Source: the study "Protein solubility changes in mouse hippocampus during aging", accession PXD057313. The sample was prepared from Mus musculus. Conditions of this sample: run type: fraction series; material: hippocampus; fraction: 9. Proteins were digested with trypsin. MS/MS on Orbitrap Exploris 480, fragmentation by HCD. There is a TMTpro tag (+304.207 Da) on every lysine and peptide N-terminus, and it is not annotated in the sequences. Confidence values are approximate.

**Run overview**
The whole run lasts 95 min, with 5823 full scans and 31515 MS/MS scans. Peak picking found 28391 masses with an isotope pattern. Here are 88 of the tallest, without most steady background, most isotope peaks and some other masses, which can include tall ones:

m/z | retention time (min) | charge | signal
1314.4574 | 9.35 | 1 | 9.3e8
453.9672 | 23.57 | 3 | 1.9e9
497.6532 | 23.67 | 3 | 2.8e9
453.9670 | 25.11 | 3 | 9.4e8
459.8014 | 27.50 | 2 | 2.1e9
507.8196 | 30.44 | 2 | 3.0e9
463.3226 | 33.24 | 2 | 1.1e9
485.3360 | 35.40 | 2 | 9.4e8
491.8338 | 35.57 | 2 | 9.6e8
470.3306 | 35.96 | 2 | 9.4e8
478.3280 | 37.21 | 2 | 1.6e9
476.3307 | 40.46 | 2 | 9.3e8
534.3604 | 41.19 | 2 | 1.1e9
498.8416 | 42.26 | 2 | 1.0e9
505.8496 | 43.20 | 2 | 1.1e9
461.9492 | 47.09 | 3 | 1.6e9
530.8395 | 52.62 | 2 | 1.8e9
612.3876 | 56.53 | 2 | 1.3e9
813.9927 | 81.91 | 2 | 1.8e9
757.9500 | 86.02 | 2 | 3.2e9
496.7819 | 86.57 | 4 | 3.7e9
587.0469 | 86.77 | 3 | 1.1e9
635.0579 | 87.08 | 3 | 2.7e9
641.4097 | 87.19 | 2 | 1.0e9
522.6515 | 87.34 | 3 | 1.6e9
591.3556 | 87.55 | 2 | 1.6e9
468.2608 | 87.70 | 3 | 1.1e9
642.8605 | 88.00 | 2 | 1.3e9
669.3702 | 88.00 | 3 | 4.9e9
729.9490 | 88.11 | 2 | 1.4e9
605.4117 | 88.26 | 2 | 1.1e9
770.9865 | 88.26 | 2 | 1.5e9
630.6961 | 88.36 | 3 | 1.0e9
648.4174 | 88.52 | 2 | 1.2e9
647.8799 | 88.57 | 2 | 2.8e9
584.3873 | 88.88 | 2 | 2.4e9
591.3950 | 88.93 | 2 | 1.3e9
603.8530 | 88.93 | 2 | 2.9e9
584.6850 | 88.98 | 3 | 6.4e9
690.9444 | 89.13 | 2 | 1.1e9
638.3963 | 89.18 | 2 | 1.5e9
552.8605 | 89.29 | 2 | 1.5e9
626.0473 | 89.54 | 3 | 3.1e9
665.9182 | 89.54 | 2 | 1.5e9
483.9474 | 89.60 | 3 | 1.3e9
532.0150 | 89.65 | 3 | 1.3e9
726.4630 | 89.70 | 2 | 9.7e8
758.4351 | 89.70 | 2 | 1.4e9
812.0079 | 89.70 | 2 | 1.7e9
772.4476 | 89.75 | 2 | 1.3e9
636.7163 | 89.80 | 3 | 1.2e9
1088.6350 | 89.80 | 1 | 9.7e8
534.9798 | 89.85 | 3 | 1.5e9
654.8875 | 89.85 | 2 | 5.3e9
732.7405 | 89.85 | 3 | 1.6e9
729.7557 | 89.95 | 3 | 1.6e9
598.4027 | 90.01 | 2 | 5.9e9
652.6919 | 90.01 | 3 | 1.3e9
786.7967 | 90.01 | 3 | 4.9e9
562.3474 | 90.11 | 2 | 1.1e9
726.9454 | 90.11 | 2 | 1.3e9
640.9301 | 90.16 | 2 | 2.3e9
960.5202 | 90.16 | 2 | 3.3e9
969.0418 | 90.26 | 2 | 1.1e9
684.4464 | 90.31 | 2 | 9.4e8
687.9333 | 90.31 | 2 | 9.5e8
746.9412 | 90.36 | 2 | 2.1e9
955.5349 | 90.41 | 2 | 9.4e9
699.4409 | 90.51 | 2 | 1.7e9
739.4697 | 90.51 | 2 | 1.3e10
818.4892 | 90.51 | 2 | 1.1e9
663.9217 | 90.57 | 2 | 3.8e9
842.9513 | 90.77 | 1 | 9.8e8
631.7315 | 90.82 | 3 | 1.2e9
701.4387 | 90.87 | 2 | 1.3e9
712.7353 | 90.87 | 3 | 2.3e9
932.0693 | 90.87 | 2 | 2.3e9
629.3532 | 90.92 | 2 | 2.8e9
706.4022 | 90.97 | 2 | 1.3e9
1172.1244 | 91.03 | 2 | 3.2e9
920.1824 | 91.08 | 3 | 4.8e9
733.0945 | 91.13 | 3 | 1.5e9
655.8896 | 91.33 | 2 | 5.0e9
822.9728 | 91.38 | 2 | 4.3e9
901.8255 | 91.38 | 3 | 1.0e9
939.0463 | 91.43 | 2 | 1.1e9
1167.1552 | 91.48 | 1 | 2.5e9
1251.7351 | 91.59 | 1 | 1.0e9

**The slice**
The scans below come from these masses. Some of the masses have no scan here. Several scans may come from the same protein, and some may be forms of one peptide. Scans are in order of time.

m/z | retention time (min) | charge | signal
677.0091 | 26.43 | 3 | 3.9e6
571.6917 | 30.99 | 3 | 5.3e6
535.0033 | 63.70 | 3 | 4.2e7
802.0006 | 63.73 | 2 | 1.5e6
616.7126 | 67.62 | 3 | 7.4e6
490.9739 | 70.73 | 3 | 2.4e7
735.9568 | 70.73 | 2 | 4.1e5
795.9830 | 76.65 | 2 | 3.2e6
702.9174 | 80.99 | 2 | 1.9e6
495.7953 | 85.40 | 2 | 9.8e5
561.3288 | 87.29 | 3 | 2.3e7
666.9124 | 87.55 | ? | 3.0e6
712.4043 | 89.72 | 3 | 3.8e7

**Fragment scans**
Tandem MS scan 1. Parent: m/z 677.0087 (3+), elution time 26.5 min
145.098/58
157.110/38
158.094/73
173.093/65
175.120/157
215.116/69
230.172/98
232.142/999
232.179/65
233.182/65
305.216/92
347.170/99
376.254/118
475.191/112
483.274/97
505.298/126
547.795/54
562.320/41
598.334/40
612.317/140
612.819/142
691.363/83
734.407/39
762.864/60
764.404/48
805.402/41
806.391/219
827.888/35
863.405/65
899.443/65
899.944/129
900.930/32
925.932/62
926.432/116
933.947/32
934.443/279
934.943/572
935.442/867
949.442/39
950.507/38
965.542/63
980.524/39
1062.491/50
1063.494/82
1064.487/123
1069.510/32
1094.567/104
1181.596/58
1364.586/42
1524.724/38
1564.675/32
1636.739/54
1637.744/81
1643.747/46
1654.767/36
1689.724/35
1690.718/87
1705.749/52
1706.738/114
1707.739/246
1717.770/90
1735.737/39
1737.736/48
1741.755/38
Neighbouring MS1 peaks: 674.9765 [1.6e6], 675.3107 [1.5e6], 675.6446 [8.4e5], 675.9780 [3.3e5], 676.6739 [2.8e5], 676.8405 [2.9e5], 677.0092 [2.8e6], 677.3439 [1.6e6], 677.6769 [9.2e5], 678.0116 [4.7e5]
Interpreted peaks: y1+ at 175.120; y2+ at 232.142; y3+ at 347.170; y6+ at 965.542; y6++ at 483.274; y7++ at 547.795; y8++ at 612.317; y11+ at 1524.724; y11++ at 762.864; b1+ at 376.254; b2+ at 505.298; b3+ at 562.320; b4+ at 691.363; b5+ at 806.391; b6+ at 935.442; b7+ at 1064.487; b11++ at 899.443; y1-H2O+ at 157.110; y1-NH3+ at 158.094; y2-NH3+ at 215.116; y12-NH3+ at 1636.739; int GKED at 734.407; intact tag at 305.216; y8++ iso1 at 612.819; b11++ iso1 at 899.944; y12-NH3+ iso1 at 1637.744
Best match: AEGEDEEGKEDGR
Posterior probability: 99%
Lower-ranked matches: none found
Source protein: A kinase (PRKA) anchor protein 8-like (Akap8l, Q5RL57)

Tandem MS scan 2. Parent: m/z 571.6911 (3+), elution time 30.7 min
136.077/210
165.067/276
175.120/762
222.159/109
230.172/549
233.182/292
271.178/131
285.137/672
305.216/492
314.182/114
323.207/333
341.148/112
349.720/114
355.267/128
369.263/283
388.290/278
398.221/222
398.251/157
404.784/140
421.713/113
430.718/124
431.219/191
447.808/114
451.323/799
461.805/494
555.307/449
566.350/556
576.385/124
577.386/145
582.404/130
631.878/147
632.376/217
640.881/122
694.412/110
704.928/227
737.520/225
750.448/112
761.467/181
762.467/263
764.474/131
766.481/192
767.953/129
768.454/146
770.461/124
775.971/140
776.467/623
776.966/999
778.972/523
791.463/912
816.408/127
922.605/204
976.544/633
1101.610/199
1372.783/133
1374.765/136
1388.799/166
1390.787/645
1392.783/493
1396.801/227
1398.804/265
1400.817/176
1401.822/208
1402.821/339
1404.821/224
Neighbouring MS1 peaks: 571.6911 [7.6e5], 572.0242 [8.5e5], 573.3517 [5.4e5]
Interpreted peaks: y1+ at 451.323; y2+ at 566.350; y3+ at 694.412; y4+ at 791.463; y6+ at 976.544; b1+ at 737.520; b1++ at 369.263; b2++ at 404.784; b3+ at 922.605; b3++ at 461.805; b6++ at 631.878; int PQD at 341.148; intact tag at 305.216; b6++ iso1 at 632.376
Best match: KANPQDK
Posterior probability: 99%
Lower-ranked matches: none found
Source protein: ARF GTPase-activating protein GIT1 (Git1, Q68FF6) (or a close relative)

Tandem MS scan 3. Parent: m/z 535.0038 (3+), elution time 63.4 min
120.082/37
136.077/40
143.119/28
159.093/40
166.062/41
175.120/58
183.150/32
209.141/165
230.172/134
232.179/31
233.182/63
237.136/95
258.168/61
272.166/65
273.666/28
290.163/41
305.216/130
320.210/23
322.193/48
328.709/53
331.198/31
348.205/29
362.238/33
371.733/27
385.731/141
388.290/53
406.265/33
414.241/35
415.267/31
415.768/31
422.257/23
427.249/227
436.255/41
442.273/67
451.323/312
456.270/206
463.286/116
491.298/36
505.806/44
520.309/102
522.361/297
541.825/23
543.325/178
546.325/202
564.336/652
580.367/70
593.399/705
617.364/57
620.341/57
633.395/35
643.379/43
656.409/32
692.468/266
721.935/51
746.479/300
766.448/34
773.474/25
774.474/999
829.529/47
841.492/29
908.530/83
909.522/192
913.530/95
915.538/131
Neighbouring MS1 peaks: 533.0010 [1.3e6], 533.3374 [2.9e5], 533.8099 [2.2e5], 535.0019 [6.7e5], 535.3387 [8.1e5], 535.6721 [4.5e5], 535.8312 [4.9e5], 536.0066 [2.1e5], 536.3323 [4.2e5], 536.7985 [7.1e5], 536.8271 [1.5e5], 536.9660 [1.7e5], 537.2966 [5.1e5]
Interpreted peaks: y1+ at 451.323; y2+ at 522.361; y3+ at 593.399; y4+ at 692.468; y5+ at 829.529; y5++ at 415.267; b1+ at 362.238; b2+ at 463.286; b3+ at 564.336; b5+ at 774.474; b6++ at 456.270; b7++ at 505.806; b3-H2O+ at 546.325; b4-H2O+ at 643.379; a5+ at 746.479; int HV-CO at 209.141; int HV at 237.136; int PLH at 348.205; intact tag at 305.216; y5++ iso1 at 415.768
Best match: GTTPLHVAAK
Posterior probability: 99%
Lower-ranked matches: none found
Source protein: ARF GTPase-activating protein GIT1 (Git1, Q68FF6)

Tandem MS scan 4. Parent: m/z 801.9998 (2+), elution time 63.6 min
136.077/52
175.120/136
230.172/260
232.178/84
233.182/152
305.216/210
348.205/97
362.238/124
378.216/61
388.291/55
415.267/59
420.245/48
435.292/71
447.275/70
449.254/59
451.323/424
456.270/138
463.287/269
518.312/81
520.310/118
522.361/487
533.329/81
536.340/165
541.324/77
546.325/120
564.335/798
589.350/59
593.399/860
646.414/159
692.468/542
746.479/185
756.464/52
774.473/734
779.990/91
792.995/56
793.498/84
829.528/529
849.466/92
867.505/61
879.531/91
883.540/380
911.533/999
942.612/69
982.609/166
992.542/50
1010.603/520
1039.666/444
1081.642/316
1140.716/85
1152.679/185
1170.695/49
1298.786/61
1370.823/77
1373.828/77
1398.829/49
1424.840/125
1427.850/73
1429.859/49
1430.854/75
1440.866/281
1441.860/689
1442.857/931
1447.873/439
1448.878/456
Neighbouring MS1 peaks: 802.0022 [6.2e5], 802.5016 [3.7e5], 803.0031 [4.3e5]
Same neutral mass as scan 3, at another charge and at about the same time. Shared peaks include scan 3's b5+, b6++, y1+, y2+, y3+, y4+, y5+ and y5++.
Interpreted peaks: y1+ at 451.323; y2+ at 522.361; y3+ at 593.399; y4+ at 692.468; y5+ at 829.528; y5++ at 415.267; y6+ at 942.612; y7+ at 1039.666; y8+ at 1140.716; b1+ at 362.238; b2+ at 463.287; b3+ at 564.335; b5+ at 774.473; b6+ at 911.533; b6++ at 456.270; b7+ at 1010.603; b8+ at 1081.642; b8++ at 541.324; b9+ at 1152.679; b3-H2O+ at 546.325; b5-H2O+ at 756.464; a2+ at 435.292; a3+ at 536.340; a5+ at 746.479; a6+ at 883.540; a7+ at 982.609; precursor-H2O++ at 792.995; int PLH at 348.205; int PLHV at 447.275; int TPLH at 449.254; int PLHVA at 518.312; int PLHVAA at 589.350; intact tag at 305.216; precursor-H2O++ iso1 at 793.498
Best match: GTTPLHVAAK
Posterior probability: 99%
Lower-ranked matches: none found
Source protein: ARF GTPase-activating protein GIT1 (Git1, Q68FF6)

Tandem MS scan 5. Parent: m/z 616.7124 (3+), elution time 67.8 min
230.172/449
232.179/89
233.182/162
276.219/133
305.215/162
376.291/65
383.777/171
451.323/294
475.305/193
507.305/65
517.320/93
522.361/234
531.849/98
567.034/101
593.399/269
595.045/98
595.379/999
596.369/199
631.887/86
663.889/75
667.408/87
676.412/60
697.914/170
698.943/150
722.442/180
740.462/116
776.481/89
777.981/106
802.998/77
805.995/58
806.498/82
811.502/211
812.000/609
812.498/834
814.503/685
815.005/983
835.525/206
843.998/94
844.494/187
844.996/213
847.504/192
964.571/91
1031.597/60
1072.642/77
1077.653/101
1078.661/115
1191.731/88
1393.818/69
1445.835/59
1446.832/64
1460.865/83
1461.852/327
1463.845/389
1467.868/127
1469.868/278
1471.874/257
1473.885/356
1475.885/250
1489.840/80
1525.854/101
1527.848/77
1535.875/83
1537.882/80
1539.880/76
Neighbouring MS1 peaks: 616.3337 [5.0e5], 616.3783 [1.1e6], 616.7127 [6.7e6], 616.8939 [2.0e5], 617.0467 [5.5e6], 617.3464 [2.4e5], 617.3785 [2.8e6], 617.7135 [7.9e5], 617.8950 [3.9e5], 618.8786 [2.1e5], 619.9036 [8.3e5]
Interpreted peaks: y1+ at 451.323; y2+ at 522.361; y3+ at 593.399; y4+ at 722.442; y5+ at 835.525; y6+ at 964.571; y7++ at 698.943; b3++ at 507.305; b6++ at 663.889; b5-CH4SO+ at 1191.731; precursor-CH4SO+++ at 595.379; intact tag at 305.215
Best match: M[+15.9949]KELEAAK
Posterior probability: 90%
Lower-ranked matches: none found
Source protein: Protein kinase C and casein kinase substrate in neurons protein 1 (Pacsin1, Q61644)

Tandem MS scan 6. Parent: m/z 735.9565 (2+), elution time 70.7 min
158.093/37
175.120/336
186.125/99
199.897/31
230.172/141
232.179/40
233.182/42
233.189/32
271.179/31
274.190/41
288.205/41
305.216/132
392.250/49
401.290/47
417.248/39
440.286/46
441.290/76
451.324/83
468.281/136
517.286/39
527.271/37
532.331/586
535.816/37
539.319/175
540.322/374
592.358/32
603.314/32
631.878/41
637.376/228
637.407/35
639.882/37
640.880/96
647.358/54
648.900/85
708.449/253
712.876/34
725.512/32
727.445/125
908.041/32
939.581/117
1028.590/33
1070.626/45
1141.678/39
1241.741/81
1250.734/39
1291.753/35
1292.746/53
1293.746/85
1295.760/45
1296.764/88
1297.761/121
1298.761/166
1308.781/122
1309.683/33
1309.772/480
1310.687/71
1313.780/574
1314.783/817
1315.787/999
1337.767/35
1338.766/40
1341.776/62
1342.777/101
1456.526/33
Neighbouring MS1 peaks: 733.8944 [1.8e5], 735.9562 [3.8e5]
Interpreted peaks: y1+ at 175.120; y2+ at 288.205; y3+ at 401.290; y4+ at 532.331; y5+ at 647.358; b1+ at 392.250; b3+ at 939.581; b4+ at 1070.626; b4++ at 535.816; b5++ at 592.358; b6++ at 648.900; y1-NH3+ at 158.093; y2-NH3+ at 271.179; precursor-NH3++ at 727.445; intact tag at 305.216
Best match: SKDMIIR
Posterior probability: 98%
Lower-ranked matches: none found
Source protein: Medium-chain acyl-CoA ligase ACSF2, mitochondrial (Acsf2, Q8VCW8)

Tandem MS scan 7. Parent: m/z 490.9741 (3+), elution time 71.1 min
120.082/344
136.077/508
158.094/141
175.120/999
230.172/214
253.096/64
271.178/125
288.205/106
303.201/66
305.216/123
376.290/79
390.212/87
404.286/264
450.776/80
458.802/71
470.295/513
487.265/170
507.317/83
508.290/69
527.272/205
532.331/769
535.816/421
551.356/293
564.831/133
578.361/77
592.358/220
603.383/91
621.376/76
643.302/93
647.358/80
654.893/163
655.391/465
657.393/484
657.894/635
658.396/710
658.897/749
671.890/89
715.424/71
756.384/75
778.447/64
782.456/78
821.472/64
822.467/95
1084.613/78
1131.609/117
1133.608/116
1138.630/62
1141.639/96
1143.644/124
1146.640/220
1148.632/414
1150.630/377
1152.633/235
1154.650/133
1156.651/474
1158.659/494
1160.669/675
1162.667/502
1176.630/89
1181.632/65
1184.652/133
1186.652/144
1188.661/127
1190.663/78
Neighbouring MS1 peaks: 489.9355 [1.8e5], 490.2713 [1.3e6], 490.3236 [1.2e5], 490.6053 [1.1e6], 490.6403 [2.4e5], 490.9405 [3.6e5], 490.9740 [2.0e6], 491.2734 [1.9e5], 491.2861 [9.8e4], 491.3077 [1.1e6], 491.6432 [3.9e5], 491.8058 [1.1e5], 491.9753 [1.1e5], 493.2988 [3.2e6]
Same neutral mass as scan 6, in a different charge state and at about the same time. Shared peaks include that scan's b4++, b5++, y1+, y2+, y4+ and y5+.
Interpreted peaks: y1+ at 175.120; y2+ at 288.205; y4+ at 532.331; y5+ at 647.358; b3++ at 470.295; b4++ at 535.816; b5++ at 592.358; y1-NH3+ at 158.094; y2-NH3+ at 271.178; intact tag at 305.216
Best match: SKDMIIR
Posterior probability: 95%
Lower-ranked matches: none found
Source protein: Medium-chain acyl-CoA ligase ACSF2, mitochondrial (Acsf2, Q8VCW8)

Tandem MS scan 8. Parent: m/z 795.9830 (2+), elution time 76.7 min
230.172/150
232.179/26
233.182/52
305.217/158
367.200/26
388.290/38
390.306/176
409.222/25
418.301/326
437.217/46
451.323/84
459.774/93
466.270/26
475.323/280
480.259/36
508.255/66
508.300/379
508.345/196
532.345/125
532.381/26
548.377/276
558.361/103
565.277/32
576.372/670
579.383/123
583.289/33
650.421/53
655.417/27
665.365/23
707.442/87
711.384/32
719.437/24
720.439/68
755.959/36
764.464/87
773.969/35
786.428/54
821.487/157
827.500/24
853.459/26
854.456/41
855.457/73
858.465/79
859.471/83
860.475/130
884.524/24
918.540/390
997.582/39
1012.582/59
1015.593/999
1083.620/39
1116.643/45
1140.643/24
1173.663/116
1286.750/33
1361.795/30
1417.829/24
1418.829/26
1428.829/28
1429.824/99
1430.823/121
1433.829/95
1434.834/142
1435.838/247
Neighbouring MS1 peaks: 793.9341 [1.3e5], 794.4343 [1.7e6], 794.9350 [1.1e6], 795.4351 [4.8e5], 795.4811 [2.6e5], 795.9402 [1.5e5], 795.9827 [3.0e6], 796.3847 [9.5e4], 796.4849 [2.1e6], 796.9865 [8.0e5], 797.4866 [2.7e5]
Interpreted peaks: y1+ at 451.323; y2+ at 508.345; y3+ at 579.383; y4+ at 650.421; y5+ at 707.442; y6+ at 764.464; y7+ at 821.487; y8+ at 918.540; y8++ at 459.774; y9+ at 1015.593; y9++ at 508.300; y10+ at 1116.643; y11+ at 1173.663; b1+ at 418.301; b2+ at 475.323; b3+ at 576.372; b6+ at 827.500; b7+ at 884.524; b9+ at 1012.582; b10+ at 1083.620; b11+ at 1140.643; b3-H2O+ at 558.361; b4-H2O+ at 655.417; a1+ at 390.306; a3+ at 548.377; int PPGGGA at 437.217; intact tag at 305.217
Best match: LGTPPGGGAAGK
Posterior probability: 99%
Lower-ranked matches: none found
Source protein: Potassium/sodium hyperpolarization-activated cyclic nucleotide-gated channel 1 (Hcn1, O88704)

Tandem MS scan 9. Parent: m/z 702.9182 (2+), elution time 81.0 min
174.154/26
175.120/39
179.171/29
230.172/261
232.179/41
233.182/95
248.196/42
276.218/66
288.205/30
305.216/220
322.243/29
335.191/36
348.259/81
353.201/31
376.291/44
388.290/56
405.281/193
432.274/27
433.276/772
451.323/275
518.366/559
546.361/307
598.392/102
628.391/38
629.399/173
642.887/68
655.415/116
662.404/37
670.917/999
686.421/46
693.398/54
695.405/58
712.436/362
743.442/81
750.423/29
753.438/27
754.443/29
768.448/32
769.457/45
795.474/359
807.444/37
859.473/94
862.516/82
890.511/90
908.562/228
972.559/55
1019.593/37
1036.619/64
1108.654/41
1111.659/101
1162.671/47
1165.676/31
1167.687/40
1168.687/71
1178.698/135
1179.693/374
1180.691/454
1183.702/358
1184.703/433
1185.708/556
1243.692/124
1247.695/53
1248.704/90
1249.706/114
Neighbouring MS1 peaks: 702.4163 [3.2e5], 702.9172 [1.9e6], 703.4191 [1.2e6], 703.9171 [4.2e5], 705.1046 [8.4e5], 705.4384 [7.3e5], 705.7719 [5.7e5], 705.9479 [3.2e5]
Interpreted peaks: y1+ at 451.323; y2+ at 598.392; y3+ at 655.415; y4+ at 712.436; y5+ at 859.473; y6+ at 972.559; b1+ at 433.276; b2+ at 546.361; b3+ at 693.398; b4+ at 750.423; b5+ at 807.444; y4-NH3+ at 695.405; y5-CH4SO+ at 795.474; y6-CH4SO+ at 908.562; b3-CH4SO+ at 629.399; b4-CH4SO+ at 686.421; b5-CH4SO+ at 743.442; b6-CH4SO+ at 890.511; a1+ at 405.281; a2+ at 518.366; precursor-CH4SO++ at 670.917; intact tag at 305.216
Best match: QIM[+15.9949]GGFK
Posterior probability: 99%
Lower-ranked matches: none found
Source protein: Protein kinase C and casein kinase substrate in neurons protein 1 (Pacsin1, Q61644)

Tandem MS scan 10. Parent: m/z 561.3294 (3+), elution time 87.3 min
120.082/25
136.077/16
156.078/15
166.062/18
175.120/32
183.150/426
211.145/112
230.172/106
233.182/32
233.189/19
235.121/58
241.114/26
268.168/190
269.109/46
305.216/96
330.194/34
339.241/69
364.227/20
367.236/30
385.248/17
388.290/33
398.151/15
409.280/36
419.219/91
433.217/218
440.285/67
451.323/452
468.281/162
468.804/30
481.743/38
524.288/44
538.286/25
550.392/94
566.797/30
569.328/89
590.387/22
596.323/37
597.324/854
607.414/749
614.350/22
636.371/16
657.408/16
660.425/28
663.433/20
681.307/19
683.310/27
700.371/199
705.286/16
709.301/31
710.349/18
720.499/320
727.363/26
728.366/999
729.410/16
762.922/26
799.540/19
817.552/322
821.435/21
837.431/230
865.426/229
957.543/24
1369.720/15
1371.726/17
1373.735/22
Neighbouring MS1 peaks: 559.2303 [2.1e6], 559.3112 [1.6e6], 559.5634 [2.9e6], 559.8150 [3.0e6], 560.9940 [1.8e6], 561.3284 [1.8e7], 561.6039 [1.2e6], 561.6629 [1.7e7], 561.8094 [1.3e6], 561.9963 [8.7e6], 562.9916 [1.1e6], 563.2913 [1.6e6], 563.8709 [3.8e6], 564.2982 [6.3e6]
Interpreted peaks: y1+ at 451.323; y2+ at 550.392; y3+ at 607.414; y4+ at 720.499; y5+ at 817.552; y5++ at 409.280; b1+ at 468.281; b2+ at 597.324; b3+ at 728.366; b4+ at 865.426; b4++ at 433.217; b5++ at 481.743; b6++ at 538.286; b7++ at 566.797; y3-NH3+ at 590.387; b3-H2O+ at 710.349; a1+ at 440.285; a2+ at 569.328; a3+ at 700.371; a4+ at 837.431; int PL-CO at 183.150; int PL at 211.145; int HP at 235.121; int MH-CO at 241.114; int PLG at 268.168; int MH at 269.109; int PLGV at 367.236; int EMH at 398.151; imm(Y) at 136.077; intact tag at 305.216
Best match: YEMHPLGVK
Posterior probability: 99%
Lower-ranked matches: none found
Source protein: D-beta-hydroxybutyrate dehydrogenase, mitochondrial (Bdh1, Q80XN0)

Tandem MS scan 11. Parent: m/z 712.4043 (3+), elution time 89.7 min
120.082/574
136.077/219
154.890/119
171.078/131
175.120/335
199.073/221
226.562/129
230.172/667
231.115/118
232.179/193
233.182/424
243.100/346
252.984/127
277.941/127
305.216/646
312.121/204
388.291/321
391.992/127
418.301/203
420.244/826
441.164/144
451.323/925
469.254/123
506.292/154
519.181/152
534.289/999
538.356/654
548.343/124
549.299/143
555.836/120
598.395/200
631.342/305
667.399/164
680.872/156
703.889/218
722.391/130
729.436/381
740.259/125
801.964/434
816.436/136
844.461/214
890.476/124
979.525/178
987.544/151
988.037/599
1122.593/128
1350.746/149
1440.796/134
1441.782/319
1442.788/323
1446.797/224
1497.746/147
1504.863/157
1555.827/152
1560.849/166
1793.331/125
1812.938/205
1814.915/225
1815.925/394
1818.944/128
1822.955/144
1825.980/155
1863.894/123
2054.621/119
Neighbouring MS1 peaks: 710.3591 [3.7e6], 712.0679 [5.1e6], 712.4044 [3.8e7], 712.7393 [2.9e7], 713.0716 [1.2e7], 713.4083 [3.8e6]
Interpreted peaks: y1+ at 451.323; y2+ at 598.395; y3+ at 729.436; y4+ at 844.461; y7+ at 1504.863; b1+ at 420.244; b2+ at 534.289; b3+ at 631.342; b7++ at 703.889; a2+ at 506.292; imm(F) at 120.082; intact tag at 305.216
Best match: DNPPMKDMFK
Posterior probability: 99%
Lower-ranked matches: none found
Source protein: Exocyst complex component 8 (Exoc8, Q6PGF7)

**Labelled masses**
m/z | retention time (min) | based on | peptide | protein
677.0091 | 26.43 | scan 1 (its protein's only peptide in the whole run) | AEGEDEEGKEDGR | Akap8l (rests on one peptide)
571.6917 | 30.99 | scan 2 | KANPQDK | Git1 (or a close relative)
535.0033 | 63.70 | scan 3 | GTTPLHVAAK | Git1
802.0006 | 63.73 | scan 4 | GTTPLHVAAK | Git1
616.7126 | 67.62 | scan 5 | M[+15.9949]KELEAAK | Pacsin1
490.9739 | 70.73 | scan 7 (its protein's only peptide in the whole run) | SKDMIIR | Acsf2 (rests on one peptide)
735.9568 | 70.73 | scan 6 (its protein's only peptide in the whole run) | SKDMIIR | Acsf2 (rests on one peptide)
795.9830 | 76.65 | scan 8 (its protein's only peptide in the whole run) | LGTPPGGGAAGK | Hcn1 (rests on one peptide)
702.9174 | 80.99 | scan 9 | QIM[+15.9949]GGFK | Pacsin1
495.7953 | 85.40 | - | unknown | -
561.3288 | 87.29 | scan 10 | YEMHPLGVK | Bdh1
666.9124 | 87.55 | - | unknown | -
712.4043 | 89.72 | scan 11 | DNPPMKDMFK | Exoc8

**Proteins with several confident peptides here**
- Scans 2, 3 and 4: 2 peptides of ARF GTPase-activating protein GIT1 (Git1, Q68FF6). These scans cover residues 92-98 and 167-176 of its 770 residues. 1 of the peptides could also come from a close relative.
- Scans 5 and 9: 2 peptides of Protein kinase C and casein kinase substrate in neurons protein 1 (Pacsin1, Q61644). These scans cover residues 121-127 and 147-154 of its 441 residues.